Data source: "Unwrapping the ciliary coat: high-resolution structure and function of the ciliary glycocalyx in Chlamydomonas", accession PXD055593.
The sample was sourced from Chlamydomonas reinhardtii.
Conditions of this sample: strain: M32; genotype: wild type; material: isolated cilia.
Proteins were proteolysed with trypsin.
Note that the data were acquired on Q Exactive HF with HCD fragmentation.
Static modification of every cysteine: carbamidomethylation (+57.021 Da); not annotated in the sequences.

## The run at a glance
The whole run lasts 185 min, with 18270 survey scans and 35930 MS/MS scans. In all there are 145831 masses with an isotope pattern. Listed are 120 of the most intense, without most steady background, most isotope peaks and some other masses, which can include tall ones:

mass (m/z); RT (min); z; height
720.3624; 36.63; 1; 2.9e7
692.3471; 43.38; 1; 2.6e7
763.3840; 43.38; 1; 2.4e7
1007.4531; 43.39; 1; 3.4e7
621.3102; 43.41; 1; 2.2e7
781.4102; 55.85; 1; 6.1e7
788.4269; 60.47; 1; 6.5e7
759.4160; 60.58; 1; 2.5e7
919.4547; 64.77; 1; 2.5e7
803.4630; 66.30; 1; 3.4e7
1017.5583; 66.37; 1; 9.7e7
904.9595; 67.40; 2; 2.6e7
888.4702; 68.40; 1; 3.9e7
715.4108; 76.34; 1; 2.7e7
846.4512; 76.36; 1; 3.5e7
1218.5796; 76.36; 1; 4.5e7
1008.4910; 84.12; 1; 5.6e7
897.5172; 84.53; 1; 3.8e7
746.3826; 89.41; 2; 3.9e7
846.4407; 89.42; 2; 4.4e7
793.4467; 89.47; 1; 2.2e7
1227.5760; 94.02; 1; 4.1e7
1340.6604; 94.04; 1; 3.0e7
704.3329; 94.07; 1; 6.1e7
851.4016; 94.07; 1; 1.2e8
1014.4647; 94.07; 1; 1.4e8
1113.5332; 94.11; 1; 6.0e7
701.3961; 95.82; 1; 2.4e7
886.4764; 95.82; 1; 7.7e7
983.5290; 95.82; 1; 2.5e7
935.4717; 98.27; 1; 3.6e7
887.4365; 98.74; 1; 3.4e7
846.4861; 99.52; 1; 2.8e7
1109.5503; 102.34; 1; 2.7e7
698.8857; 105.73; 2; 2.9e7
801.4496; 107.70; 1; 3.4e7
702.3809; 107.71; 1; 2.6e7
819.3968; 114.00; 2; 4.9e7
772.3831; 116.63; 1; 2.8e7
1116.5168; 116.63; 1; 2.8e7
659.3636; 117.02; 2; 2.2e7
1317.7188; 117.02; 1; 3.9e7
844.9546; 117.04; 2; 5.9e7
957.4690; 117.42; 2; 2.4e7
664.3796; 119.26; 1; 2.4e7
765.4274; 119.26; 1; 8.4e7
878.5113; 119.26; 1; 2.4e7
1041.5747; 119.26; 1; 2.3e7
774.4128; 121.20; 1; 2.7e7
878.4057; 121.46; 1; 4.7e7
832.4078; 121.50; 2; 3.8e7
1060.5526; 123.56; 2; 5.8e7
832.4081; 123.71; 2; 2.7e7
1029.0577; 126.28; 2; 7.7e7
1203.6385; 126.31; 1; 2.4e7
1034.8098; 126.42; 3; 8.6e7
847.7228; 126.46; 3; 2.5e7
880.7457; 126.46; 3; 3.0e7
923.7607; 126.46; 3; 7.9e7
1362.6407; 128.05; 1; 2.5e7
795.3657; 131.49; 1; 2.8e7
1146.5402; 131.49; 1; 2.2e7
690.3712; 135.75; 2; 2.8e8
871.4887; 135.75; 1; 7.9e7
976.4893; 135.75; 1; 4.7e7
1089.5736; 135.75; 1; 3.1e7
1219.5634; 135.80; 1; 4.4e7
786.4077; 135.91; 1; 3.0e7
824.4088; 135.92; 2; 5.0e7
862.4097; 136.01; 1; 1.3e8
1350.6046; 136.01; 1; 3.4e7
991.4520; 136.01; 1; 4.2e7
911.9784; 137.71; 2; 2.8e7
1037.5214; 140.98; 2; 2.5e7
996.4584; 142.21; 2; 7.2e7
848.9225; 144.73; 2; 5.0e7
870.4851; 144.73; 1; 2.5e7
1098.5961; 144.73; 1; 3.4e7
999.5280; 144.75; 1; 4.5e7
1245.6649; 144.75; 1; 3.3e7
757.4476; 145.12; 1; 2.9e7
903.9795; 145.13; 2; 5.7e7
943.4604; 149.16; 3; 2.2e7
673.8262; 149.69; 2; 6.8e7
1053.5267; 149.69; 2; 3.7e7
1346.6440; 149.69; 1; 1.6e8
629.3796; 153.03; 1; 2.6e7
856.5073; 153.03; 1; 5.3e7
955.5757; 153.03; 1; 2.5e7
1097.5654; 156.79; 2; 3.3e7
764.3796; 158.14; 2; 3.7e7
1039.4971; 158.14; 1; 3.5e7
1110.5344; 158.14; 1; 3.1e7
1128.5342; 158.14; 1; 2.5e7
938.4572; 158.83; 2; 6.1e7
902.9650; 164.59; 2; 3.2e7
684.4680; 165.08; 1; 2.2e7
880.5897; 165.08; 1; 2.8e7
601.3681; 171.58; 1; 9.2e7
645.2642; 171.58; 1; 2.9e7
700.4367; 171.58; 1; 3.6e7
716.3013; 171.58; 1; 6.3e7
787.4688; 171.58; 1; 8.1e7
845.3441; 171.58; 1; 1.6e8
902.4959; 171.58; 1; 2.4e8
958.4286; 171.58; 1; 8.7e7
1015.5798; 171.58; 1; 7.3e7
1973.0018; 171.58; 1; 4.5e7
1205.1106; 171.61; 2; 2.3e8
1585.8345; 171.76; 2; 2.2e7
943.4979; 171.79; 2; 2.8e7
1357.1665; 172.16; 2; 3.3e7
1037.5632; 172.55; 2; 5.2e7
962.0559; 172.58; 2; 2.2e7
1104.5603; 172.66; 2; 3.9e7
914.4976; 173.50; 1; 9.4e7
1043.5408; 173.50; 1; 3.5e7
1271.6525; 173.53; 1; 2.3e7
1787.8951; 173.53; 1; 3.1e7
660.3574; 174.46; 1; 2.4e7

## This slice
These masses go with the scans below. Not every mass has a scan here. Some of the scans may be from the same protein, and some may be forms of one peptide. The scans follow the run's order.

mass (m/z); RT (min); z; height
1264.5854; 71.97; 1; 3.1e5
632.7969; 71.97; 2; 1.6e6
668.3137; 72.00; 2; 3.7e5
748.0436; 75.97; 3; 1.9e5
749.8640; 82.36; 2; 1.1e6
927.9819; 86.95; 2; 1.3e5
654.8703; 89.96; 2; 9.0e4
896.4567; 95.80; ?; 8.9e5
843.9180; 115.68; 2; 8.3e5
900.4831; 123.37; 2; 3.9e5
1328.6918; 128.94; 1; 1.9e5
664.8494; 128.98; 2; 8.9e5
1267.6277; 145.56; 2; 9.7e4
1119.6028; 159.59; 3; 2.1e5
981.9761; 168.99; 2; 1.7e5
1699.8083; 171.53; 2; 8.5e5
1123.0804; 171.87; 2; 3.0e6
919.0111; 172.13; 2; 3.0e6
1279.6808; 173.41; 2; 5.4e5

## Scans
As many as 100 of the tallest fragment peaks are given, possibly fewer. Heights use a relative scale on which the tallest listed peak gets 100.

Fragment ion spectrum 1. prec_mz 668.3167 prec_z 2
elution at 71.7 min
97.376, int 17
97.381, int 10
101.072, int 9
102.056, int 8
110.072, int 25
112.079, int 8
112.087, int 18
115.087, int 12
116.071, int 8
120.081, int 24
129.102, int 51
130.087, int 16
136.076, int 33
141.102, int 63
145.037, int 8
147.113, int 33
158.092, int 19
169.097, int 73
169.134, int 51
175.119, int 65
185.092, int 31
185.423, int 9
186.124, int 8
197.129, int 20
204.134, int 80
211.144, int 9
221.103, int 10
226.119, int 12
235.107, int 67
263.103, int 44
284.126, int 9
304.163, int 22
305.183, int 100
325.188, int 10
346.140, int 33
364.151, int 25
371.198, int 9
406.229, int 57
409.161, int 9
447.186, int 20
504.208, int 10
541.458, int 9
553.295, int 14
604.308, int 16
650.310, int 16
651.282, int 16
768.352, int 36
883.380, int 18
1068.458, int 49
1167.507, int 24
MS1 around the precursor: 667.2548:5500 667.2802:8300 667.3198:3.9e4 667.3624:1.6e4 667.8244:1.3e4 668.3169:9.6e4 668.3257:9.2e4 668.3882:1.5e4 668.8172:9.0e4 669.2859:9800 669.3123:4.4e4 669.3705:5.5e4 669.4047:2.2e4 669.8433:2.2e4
Ion assignments: 101.072 = Imm-Q | 102.056 = Imm-E | 112.087 = Imm-R-NH3 | 120.081 = Imm-F | 141.102 = a2 | 158.092 = y1-NH3 | 169.097 = b2 | 175.119 = y1 | 304.163 = y2 | 325.188 = b4 | 346.140 = internal-DTF-H2O | 364.151 = internal-DTF | 768.352 = y6 | 883.380 = y7 | 1068.458 = y9
Sequence: APVGQDTFSEER (confidence 99%)
From: Trichohyalin-plectin-homology domain-containing protein (CHLRE_02g078550v5, A0A2K3E0E3)

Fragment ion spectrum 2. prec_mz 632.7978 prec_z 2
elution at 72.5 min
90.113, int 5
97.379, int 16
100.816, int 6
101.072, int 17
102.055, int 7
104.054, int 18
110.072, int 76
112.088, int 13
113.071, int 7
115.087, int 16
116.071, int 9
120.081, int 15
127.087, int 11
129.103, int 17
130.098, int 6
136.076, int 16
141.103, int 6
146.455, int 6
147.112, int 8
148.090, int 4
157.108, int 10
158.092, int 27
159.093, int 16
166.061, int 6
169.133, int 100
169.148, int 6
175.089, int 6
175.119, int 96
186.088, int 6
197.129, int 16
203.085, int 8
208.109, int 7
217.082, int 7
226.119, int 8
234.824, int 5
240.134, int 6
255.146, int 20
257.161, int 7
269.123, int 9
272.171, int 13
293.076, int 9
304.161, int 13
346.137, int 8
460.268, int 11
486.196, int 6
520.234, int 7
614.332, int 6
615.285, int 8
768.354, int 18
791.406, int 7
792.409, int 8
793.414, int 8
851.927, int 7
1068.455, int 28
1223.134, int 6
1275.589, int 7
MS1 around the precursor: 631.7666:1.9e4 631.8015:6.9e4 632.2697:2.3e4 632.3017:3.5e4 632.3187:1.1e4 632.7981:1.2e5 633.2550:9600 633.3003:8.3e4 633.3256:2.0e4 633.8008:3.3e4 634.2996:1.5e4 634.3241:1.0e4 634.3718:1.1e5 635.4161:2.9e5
Relative to scan 1, this peptide measures about 71.04 Da lighter. The two peak together, so the shorter may have broken off the longer in the ion source. Shared peaks include scan 1's y1, y2, y6 and y9.
Ion assignments: 101.072 = Imm-Q | 102.055 = Imm-E | 112.088 = Imm-R-NH3 | 120.081 = Imm-F | 157.108 = y1-H2O | 158.092 = y1-NH3 | 169.133 = a2 | 175.119 = y1 | 197.129 = b2 | 304.161 = y2 | 520.234 = y4 | 768.354 = y6 | 1068.455 = y9
Sequence: PVGQDTFSEER (confidence 99%)
From: Trichohyalin-plectin-homology domain-containing protein (CHLRE_02g078550v5, A0A2K3E0E3)

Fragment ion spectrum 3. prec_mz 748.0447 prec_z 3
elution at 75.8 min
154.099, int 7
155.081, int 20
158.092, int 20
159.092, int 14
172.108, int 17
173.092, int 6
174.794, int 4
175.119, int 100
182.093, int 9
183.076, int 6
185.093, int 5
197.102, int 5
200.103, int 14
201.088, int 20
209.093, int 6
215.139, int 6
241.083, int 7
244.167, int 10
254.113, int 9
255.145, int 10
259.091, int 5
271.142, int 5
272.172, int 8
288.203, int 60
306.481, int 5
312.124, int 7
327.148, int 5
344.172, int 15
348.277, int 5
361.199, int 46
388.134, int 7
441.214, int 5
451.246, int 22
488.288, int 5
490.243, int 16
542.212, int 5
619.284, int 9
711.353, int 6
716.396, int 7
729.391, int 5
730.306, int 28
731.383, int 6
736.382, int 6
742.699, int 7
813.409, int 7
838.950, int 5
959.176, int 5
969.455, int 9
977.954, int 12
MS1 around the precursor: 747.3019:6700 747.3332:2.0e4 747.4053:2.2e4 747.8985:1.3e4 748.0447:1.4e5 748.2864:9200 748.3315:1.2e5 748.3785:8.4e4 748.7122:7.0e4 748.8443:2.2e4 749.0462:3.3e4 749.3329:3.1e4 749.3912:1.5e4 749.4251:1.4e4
Ion assignments: 158.092 = y1-NH3 | 172.108 = a2 | 173.092 = internal-AE-CO | 175.119 = y1 | 182.093 = b2-H2O | 183.076 = b2-NH3 | 200.103 = b2 | 201.088 = internal-AE | 241.083 = internal-EE-H2O | 254.113 = b3-NH3 | 259.091 = internal-EE | 271.142 = b3 | 288.203 = y2 | 451.246 = y7 2+ | 488.288 = y4 | 813.409 = b14 2+ | 969.455 = b17-NH3 2+ | 977.954 = b17 2+
Sequence: QAAEEAERVELDRQEAEIR (confidence 90%)
From: Trichohyalin-plectin-homology domain-containing protein (CHLRE_02g078550v5, A0A2K3E0E3)

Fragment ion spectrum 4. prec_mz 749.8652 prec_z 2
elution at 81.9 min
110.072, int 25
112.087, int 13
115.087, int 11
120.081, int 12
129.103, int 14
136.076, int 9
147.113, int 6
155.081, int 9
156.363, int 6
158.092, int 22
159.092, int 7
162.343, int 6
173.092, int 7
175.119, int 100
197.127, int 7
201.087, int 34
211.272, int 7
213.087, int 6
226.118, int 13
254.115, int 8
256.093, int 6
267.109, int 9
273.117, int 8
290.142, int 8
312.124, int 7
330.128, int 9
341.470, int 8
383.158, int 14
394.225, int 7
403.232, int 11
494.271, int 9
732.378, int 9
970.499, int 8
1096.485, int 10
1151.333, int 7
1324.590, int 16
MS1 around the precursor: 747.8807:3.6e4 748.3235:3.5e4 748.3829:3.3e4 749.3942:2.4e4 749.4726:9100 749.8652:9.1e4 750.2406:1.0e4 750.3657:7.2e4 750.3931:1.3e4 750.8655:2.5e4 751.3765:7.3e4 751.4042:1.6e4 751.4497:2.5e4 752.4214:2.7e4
Ion assignments: 112.087 = Imm-R-NH3 | 155.081 = a2 | 158.092 = y1-NH3 | 173.092 = internal-AE-CO | 175.119 = y1 | 201.087 = internal-AE | 226.118 = a3 | 254.115 = b3 | 273.117 = y2-NH3 | 290.142 = y2 | 330.128 = internal-AEE | 383.158 = b4 | 394.225 = y6 2+ | 403.232 = y3 | 494.271 = y8 2+ | 970.499 = y8-NH3 | 1096.485 = b10 | 1324.590 = b12
Sequence: (pyro)-QAAEEAERVELDR (confidence 99%)
From: Trichohyalin-plectin-homology domain-containing protein (CHLRE_02g078550v5, A0A2K3E0E3)

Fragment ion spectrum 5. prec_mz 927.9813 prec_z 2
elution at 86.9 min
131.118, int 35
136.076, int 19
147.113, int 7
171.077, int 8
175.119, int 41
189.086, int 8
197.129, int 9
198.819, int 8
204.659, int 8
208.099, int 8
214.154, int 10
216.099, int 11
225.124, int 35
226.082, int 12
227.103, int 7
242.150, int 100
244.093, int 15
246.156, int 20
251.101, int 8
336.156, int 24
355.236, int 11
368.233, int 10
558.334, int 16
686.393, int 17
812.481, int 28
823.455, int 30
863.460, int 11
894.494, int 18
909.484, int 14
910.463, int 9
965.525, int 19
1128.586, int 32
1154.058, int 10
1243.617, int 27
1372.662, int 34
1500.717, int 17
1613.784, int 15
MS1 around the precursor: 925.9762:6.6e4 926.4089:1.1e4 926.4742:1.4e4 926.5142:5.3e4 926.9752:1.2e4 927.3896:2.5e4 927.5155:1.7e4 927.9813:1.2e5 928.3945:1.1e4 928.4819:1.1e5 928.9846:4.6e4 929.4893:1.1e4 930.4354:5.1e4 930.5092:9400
Ion assignments: 136.076 = Imm-Y | 175.119 = y1 | 214.154 = a2 | 225.124 = b2-NH3 | 242.150 = b2 | 246.156 = y2 | 355.236 = b3 | 558.334 = y5 | 686.393 = y6 | 823.455 = y7 | 894.494 = y8 | 965.525 = y9 | 1128.586 = y10 | 1243.617 = y11 | 1372.662 = y12 | 1500.717 = y13 | 1613.784 = y14
Sequence: LQLQEDYAAHQAQLAR (confidence 99%)
From: WW domain-containing protein (CHLRE_06g278234v5, A0A2K3DP80)

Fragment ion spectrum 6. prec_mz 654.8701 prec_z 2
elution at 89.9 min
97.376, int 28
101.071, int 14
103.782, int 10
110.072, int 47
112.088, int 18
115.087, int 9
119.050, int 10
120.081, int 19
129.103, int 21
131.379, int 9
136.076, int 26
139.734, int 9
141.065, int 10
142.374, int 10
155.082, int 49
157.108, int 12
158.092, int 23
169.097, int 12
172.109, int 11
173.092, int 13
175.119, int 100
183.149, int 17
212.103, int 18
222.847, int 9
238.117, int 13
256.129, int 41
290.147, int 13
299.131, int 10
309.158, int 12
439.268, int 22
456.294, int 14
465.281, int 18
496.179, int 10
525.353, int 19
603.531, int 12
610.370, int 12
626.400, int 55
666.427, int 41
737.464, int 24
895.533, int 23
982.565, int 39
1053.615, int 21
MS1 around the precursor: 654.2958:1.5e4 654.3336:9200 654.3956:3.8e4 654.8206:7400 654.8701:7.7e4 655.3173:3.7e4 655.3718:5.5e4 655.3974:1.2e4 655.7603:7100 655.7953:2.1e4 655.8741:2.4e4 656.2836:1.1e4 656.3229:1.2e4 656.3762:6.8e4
Ion assignments: 112.088 = Imm-R-NH3 | 155.082 = b2 | 157.108 = y1-H2O | 158.092 = y1-NH3 | 169.097 = internal-AP | 173.092 = internal-TA | 175.119 = y1 | 238.117 = b3-H2O | 256.129 = b3 | 309.158 = b4-H2O | 439.268 = y4-NH3 | 456.294 = y4 | 666.427 = y6 | 737.464 = y7 | 895.533 = y9 | 982.565 = y10 | 1053.615 = y11
Sequence: PGTASSAAPLPAIR (confidence 99%)
From: WW domain-containing protein (CHLRE_06g278234v5, A0A2K3DP80)

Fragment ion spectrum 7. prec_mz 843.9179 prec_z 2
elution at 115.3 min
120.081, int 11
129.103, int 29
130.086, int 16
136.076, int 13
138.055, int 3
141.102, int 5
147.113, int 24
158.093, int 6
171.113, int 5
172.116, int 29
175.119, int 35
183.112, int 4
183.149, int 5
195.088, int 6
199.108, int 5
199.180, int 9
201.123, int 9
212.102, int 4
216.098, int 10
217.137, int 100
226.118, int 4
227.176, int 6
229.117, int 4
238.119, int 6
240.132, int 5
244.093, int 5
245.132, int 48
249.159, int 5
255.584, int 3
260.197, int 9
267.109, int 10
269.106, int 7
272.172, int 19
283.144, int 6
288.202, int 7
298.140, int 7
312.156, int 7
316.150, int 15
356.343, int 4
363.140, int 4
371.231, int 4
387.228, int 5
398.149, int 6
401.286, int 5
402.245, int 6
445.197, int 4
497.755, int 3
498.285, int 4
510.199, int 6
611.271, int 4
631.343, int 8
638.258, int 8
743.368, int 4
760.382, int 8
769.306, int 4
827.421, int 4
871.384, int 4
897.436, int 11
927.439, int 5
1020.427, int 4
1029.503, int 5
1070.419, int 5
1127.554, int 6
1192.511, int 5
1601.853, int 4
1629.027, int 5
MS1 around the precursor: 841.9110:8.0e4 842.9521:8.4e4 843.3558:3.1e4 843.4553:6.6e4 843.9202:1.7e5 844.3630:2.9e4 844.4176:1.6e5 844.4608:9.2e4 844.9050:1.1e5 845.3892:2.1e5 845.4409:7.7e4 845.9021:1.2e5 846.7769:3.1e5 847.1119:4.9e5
Ion assignments: 129.103 = y1-H2O | 130.086 = y1-NH3 | 147.113 = y1 | 217.137 = a2 | 245.132 = b2 | 260.197 = y2 | 298.140 = internal-LSD-H2O | 316.150 = internal-LSD | 371.231 = y3-NH3 | 398.149 = internal-MHE | 631.343 = y5 | 743.368 = y6-NH3 | 760.382 = y6 | 897.436 = y7 | 927.439 = b8 | 1127.554 = y9
Sequence: MLLSDVMHENEQLK (confidence 99%)
From: Trichohyalin-plectin-homology domain-containing protein (CHLRE_02g078550v5, A0A2K3E0E3)

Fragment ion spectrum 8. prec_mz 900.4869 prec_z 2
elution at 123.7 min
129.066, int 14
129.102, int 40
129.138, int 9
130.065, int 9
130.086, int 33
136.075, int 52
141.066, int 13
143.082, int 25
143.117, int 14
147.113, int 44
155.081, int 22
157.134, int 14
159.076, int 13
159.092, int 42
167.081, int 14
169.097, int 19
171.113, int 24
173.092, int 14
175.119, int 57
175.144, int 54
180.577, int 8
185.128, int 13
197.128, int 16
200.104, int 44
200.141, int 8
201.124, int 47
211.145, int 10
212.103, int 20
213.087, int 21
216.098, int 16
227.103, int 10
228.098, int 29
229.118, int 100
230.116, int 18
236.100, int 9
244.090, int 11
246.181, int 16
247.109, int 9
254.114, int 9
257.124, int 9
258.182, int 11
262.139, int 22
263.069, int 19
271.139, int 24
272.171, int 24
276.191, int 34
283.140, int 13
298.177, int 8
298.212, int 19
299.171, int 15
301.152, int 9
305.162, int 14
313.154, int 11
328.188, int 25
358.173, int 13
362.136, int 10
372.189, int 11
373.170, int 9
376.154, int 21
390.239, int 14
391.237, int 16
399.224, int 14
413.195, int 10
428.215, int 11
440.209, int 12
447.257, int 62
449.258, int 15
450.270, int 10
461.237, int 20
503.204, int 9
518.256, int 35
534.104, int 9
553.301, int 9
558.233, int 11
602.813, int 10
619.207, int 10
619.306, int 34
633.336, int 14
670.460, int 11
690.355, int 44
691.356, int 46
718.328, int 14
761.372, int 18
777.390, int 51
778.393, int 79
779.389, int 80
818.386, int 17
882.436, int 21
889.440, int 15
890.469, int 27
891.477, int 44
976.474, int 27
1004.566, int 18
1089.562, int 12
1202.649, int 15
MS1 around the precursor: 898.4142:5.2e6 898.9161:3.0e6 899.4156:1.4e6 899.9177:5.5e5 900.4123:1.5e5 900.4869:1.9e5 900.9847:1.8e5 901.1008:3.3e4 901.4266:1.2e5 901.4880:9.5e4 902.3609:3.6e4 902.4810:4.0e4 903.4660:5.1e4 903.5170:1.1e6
Ion assignments: 129.102 = y1-H2O | 130.086 = y1-NH3 | 147.113 = y1 | 200.104 = internal-AGA | 201.124 = a2 | 212.103 = internal-ATG-H2O | 216.098 = internal-SAG | 229.118 = b2 | 230.116 = internal-ATG | 257.124 = internal-GAQ | 262.139 = y2 | 271.139 = internal-AQA | 298.212 = internal-ALL | 299.171 = internal-VAQ | 301.152 = internal-GAAT | 328.188 = b3 | 358.173 = internal-TGAQ | 372.189 = y3-H2O | 373.170 = y3-NH3 | 399.224 = b4 | 428.215 = internal-EVAQ | 461.237 = y4 | 518.256 = y5 | 619.306 = y6 | 690.355 = y7 | 761.372 = y8 | 818.386 = y9 | 889.440 = y10 | 891.477 = precursor-H2O 2+ | 976.474 = y11 | 1089.562 = y12 | 1202.649 = y13
Sequence: VEVAQALLSAGAATGAQDK (confidence 99%)
From: Uncharacterized protein (CHLRE_17g735350v5, A0A2K3CRC2)

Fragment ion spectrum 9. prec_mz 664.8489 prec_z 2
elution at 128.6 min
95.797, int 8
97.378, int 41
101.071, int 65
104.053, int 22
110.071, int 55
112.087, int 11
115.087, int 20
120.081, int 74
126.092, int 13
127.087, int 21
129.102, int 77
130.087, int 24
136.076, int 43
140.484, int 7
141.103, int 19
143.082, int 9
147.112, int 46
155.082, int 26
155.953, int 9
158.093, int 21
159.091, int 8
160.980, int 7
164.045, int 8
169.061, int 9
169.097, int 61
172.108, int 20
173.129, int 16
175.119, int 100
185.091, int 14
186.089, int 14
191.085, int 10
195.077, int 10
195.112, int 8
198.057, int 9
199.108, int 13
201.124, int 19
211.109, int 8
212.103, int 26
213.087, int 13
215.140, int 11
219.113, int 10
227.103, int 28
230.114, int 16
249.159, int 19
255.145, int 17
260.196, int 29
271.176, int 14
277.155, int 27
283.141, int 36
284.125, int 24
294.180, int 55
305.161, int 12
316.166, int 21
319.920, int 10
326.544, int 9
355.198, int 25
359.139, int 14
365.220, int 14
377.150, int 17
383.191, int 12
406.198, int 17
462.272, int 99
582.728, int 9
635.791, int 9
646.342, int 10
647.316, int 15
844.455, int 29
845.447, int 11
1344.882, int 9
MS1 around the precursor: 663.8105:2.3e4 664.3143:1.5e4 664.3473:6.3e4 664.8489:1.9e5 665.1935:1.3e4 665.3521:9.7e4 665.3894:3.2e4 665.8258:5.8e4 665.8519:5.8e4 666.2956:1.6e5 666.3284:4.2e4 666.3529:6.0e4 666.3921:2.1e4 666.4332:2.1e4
Ion assignments: 101.071 = Imm-Q | 120.081 = Imm-F | 127.087 = a2 | 129.102 = y1-H2O | 130.087 = y1-NH3 | 147.112 = y1 | 155.082 = b2 | 255.145 = a3 | 277.155 = y2-NH3 | 283.141 = b3 | 284.125 = internal-PEG | 294.180 = y2 | 316.166 = internal-PAF | 365.220 = y3 | 383.191 = internal-PEGV | 462.272 = y4 | 844.455 = y8
Sequence: PGQTTPEGVPAFK (confidence 99%)
From: GTP-binding nuclear protein (CHLRE_03g191050v5, A8IRX5)

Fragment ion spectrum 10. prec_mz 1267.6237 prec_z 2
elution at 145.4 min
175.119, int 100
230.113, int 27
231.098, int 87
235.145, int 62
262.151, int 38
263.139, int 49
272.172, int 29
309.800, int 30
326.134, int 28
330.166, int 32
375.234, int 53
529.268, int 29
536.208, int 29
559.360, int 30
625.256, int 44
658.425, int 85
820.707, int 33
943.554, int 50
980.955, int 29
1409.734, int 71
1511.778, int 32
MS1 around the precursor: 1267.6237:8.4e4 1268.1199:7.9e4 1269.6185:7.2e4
Ion assignments: 175.119 = y1 | 230.113 = internal-TQ | 231.098 = internal-TE | 235.145 = a2 | 262.151 = y2 | 263.139 = b2 | 330.166 = internal-VTE | 375.234 = y3 | 559.360 = y5 | 658.425 = y6 | 943.554 = y9
Sequence: YVTEVDSTQDTSTYGLDVAILSR at M+1 (confidence 85%)
From: PAS domain-containing protein (CHLRE_17g708000v5, A0A2K3CPE2)

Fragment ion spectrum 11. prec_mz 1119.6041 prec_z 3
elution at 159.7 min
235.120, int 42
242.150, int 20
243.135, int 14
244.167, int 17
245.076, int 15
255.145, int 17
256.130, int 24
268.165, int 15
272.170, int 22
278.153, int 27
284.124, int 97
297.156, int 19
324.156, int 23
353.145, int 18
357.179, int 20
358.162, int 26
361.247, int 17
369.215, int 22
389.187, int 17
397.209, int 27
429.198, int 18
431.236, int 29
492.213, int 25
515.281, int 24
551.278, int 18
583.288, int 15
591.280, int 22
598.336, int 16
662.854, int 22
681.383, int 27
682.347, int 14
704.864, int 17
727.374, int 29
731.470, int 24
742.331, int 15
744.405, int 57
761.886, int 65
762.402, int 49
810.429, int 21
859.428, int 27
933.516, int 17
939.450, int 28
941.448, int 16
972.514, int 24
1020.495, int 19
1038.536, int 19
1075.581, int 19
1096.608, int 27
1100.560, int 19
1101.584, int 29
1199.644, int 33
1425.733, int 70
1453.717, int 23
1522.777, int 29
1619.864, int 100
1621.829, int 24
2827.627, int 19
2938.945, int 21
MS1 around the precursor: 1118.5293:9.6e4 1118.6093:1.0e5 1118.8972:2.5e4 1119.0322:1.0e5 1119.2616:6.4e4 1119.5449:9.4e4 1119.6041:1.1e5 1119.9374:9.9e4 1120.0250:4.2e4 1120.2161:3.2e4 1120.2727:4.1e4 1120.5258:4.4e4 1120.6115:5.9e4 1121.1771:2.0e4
Ion assignments: 324.156 = internal-PPE | 357.179 = internal-EVQ | 358.162 = internal-VEE | 429.198 = internal-EEVA | 431.236 = y3 | 515.281 = b5 | 598.336 = b11 2+ | 662.854 = b12 2+ | 682.347 = internal-PEVQID | 704.864 = y12-NH3 2+ | 727.374 = b13 2+ | 744.405 = y6 | 761.886 = y13 2+ | 810.429 = y14 2+ | 859.428 = y7 | 972.514 = y8 | 1100.560 = y9 | 1199.644 = y10 | 1425.733 = y12 | 1453.717 = b13 | 1522.777 = y13 | 1619.864 = y14
Sequence: KLTGDPHLSFVEEVALPPPEVQIDLAEQQR at M+1 (confidence 90%)
From: GTP-binding nuclear protein (CHLRE_03g191050v5, A8IRX5)

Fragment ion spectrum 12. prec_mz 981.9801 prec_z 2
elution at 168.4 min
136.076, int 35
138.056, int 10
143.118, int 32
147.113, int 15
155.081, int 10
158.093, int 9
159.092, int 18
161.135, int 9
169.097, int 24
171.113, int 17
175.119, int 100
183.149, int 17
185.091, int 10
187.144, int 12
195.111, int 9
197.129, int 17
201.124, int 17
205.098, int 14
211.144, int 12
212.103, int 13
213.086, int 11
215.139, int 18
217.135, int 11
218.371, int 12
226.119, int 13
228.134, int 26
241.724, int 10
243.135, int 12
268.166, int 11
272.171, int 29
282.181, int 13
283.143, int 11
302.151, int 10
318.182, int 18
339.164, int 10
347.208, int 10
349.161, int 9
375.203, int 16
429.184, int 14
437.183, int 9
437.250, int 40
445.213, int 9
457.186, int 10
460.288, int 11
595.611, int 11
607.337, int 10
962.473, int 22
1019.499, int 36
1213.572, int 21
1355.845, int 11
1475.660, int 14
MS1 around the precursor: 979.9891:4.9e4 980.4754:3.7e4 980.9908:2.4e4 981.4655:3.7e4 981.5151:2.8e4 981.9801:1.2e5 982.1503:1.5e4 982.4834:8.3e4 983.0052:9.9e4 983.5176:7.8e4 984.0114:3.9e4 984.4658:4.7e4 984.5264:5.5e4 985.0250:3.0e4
Ion assignments: 136.076 = Imm-Y | 143.118 = a2 | 155.081 = internal-GP | 158.093 = y1-NH3 | 171.113 = b2 | 175.119 = y1 | 205.098 = internal-FG | 212.103 = internal-PN | 318.182 = b3 | 347.208 = a4 | 349.161 = internal-HGGP | 375.203 = b4 | 437.250 = y3 | 457.186 = internal-FDGH | 962.473 = y9 | 1019.499 = y10 | 1213.572 = y12 | 1475.660 = y14
Sequence: GLFGIFDGHGGPNAADYVR (confidence 99%)
From: protein-serine/threonine phosphatase (CHLRE_12g529150v5, A0A2K3D4N8)

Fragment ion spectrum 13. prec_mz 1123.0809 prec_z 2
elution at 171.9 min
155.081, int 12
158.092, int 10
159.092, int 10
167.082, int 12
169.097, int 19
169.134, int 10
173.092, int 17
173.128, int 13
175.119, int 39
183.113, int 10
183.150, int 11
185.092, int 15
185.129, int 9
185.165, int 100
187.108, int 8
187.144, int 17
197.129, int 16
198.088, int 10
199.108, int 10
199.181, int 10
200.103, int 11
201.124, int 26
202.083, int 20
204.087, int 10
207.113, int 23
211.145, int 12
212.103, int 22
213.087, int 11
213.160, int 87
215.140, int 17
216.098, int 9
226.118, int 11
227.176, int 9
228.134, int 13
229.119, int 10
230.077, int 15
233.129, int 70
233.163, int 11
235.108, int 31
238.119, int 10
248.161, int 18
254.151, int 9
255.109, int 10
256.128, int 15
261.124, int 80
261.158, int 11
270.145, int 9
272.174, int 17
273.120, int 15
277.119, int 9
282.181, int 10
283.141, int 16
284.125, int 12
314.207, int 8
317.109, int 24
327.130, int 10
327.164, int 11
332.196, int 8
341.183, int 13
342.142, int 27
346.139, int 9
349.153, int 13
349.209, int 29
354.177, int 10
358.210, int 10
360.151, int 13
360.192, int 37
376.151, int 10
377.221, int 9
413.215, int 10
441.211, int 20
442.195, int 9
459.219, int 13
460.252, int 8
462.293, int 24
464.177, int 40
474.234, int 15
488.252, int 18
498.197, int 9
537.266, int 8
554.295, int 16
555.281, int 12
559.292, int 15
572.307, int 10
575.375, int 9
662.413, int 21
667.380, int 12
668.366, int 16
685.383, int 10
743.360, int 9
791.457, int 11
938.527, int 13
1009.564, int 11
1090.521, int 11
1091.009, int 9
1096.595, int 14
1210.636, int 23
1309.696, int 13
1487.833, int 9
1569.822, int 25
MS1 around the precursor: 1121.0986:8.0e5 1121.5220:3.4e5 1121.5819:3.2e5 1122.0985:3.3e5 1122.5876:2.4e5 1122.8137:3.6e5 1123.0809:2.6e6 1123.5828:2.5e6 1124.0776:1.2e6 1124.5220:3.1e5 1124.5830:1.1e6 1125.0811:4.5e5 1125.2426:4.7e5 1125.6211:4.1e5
Ion assignments: 185.165 = a2 | 213.160 = b2 | 248.161 = y2 | 255.109 = internal-NSA-H2O | 273.120 = internal-NSA | 314.207 = internal-SLL | 317.109 = internal-SND | 327.130 = internal-NDP | 349.153 = internal-FSN | 349.209 = y3 | 360.192 = internal-PYV | 376.151 = internal-DPY | 462.293 = y4 | 464.177 = internal-FSND | 474.234 = internal-PYVN | 575.375 = y5 | 662.413 = y6 | 791.457 = y7 | 938.527 = y8 | 1009.564 = y9 | 1096.595 = y10 | 1210.636 = y11 | 1309.696 = y12 | 1569.822 = y14
Sequence: VIFSNDPYVNSAFESLLTTK (confidence 99%)
From: WW domain-containing protein (CHLRE_06g278234v5, A0A2K3DP80)

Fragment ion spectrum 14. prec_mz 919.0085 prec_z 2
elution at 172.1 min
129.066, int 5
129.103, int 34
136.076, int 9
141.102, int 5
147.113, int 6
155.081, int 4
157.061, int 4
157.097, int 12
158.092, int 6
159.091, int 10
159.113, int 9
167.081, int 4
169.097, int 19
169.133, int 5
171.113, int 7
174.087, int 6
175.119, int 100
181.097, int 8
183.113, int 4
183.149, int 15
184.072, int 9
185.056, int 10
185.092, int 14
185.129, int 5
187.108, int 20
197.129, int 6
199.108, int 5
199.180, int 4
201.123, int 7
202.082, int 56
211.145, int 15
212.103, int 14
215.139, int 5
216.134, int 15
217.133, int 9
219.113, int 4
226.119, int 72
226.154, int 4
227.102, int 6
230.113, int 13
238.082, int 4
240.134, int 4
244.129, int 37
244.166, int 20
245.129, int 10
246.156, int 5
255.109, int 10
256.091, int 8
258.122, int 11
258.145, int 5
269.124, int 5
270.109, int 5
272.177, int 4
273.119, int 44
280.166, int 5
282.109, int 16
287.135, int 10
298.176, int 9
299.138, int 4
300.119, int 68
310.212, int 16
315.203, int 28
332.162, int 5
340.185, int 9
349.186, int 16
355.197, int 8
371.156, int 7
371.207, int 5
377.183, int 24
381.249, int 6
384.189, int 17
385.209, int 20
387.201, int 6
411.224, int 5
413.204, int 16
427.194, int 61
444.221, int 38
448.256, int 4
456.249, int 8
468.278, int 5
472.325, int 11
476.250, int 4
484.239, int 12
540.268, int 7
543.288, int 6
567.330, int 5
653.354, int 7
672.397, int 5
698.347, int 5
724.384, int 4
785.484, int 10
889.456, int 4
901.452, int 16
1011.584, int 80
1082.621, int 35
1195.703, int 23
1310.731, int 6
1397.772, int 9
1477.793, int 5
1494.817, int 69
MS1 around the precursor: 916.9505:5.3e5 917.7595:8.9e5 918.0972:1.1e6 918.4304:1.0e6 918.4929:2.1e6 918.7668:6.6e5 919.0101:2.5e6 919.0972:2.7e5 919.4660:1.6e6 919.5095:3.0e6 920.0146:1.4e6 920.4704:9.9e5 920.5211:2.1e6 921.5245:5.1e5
Ion assignments: 158.092 = y1-NH3 | 159.113 = a2 | 169.097 = b2-H2O | 175.119 = y1 | 187.108 = b2 | 216.134 = a3 | 226.119 = b3-H2O | 244.129 = b3 | 246.156 = y2 | 282.109 = internal-PSD-H2O | 300.119 = internal-PSD | 340.185 = internal-PEL | 411.224 = internal-IAPE | 413.204 = internal-PSDI | 472.325 = y4 | 484.239 = internal-PSDIA | 540.268 = internal-PELAE | 653.354 = internal-PELAEL | 785.484 = y7 | 1011.584 = y9 | 1082.621 = y10 | 1195.703 = y11 | 1310.731 = y12 | 1397.772 = y13 | 1477.793 = y14-NH3 | 1494.817 = y14
Sequence: VSGVPSDIAPELAELIAR (confidence 99%)
From: WW domain-containing protein (CHLRE_06g278234v5, A0A2K3DP80)

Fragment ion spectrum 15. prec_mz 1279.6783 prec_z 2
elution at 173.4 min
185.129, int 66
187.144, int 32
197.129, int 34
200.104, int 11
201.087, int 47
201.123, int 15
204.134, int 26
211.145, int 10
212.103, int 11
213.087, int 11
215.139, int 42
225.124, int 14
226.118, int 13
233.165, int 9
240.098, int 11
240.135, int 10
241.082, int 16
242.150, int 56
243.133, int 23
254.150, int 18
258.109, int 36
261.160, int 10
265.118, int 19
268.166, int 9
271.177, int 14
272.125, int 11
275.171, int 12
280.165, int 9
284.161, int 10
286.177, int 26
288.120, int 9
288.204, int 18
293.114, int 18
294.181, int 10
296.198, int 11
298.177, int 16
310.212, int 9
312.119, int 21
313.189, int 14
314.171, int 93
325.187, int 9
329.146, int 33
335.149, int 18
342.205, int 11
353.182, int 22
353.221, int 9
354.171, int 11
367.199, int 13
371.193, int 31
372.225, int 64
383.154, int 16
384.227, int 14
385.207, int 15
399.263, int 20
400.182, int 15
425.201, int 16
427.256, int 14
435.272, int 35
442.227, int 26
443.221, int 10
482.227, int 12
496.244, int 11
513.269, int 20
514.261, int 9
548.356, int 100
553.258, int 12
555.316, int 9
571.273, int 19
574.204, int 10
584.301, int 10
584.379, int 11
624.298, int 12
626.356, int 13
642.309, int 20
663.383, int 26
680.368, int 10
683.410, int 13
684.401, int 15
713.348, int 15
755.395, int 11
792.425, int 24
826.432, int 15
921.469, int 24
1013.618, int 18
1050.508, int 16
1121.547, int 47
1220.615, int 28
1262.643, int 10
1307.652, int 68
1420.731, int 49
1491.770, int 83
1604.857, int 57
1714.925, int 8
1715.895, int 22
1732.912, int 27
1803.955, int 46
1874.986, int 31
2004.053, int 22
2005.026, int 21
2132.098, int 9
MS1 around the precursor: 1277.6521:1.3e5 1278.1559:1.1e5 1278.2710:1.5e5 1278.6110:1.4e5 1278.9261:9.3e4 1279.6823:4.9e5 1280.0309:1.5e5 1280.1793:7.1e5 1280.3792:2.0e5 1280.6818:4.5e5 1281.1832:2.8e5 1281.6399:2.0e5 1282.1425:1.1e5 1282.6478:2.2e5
Ion assignments: 185.129 = b2 | 200.104 = internal-AQ | 201.087 = internal-AE | 201.123 = internal-LS | 215.139 = internal-EL-CO | 225.124 = internal-EL-H2O | 233.165 = internal-IF-CO | 240.098 = internal-QE-H2O | 242.150 = internal-LQ | 243.133 = internal-EL | 258.109 = internal-QE | 261.160 = internal-IF | 271.177 = y2-NH3 | 272.125 = internal-EAA | 286.177 = a3 | 288.204 = y2 | 313.189 = internal-AQL | 314.171 = b3 | 329.146 = internal-QEA | 353.182 = internal-ELQ-H2O | 371.193 = internal-ELQ | 384.227 = internal-AAQL | 399.263 = a4 | 400.182 = internal-QEAA | 427.256 = b4 | 435.272 = y3 | 548.356 = y4 | 555.316 = b5 | 663.383 = y5 | 755.395 = b7 | 792.425 = y6 | 826.432 = b8 | 921.469 = y7 | 1050.508 = y8 | 1121.547 = y9 | 1220.615 = y10 | 1307.652 = y11 | 1420.731 = y12 | 1491.770 = y13 | 1604.857 = y14 | 1715.895 = y15-NH3 | 1732.912 = y15 | 1803.955 = y16 | 1874.986 = y17 | 2132.098 = y19
Sequence: IAELQEAAQLALSVAEEEDIFLR (confidence 99%)
From: Trichohyalin-plectin-homology domain-containing protein (CHLRE_02g078550v5, A0A2K3E0E3)

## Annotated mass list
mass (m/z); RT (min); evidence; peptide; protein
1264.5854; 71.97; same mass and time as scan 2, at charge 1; PVGQDTFSEER; Trichohyalin-plectin-homology domain-containing protein (A0A2K3E0E3)
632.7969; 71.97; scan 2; PVGQDTFSEER; Trichohyalin-plectin-homology domain-containing protein (A0A2K3E0E3)
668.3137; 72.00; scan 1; APVGQDTFSEER; Trichohyalin-plectin-homology domain-containing protein (A0A2K3E0E3)
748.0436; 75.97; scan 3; QAAEEAERVELDRQEAEIR; Trichohyalin-plectin-homology domain-containing protein (A0A2K3E0E3)
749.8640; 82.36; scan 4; (pyro)-QAAEEAERVELDR; Trichohyalin-plectin-homology domain-containing protein (A0A2K3E0E3)
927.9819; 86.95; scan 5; LQLQEDYAAHQAQLAR; WW domain-containing protein (A0A2K3DP80)
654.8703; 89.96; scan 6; PGTASSAAPLPAIR; WW domain-containing protein (A0A2K3DP80)
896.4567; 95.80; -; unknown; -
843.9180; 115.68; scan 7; MLLSDVMHENEQLK; Trichohyalin-plectin-homology domain-containing protein (A0A2K3E0E3)
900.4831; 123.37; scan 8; VEVAQALLSAGAATGAQDK; Uncharacterized protein (A0A2K3CRC2)
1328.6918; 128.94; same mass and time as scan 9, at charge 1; PGQTTPEGVPAFK; GTP-binding nuclear protein (A8IRX5)
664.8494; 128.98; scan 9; PGQTTPEGVPAFK; GTP-binding nuclear protein (A8IRX5)
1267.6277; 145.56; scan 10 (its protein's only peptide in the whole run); YVTEVDSTQDTSTYGLDVAILSR at M+1; PAS domain-containing protein (A0A2K3CPE2) (rests on one peptide)
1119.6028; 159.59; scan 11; KLTGDPHLSFVEEVALPPPEVQIDLAEQQR at M+1; GTP-binding nuclear protein (A8IRX5)
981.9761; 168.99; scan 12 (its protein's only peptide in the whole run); GLFGIFDGHGGPNAADYVR; protein-serine/threonine phosphatase (A0A2K3D4N8) (rests on one peptide)
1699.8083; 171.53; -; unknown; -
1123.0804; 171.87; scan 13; VIFSNDPYVNSAFESLLTTK; WW domain-containing protein (A0A2K3DP80)
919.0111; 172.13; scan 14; VSGVPSDIAPELAELIAR; WW domain-containing protein (A0A2K3DP80)
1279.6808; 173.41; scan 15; IAELQEAAQLALSVAEEEDIFLR; Trichohyalin-plectin-homology domain-containing protein (A0A2K3E0E3)

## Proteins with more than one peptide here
- Scans 1, 2, 3, 4, 7 and 15: 6 peptides of Trichohyalin-plectin-homology domain-containing protein (CHLRE_02g078550v5, A0A2K3E0E3). These scans cover residues 20-31, 64-82, 111-124 and 407-429 of its 462 residues.
- Scans 5, 6, 13 and 14: 4 peptides of WW domain-containing protein (CHLRE_06g278234v5, A0A2K3DP80). These scans cover residues 91-128, 328-343 and 640-653 of its 1079 residues.
- Scans 9 and 11: 2 peptides of GTP-binding nuclear protein (CHLRE_03g191050v5, A8IRX5). These scans cover residues 4-16 and 171-200 of its 223 residues.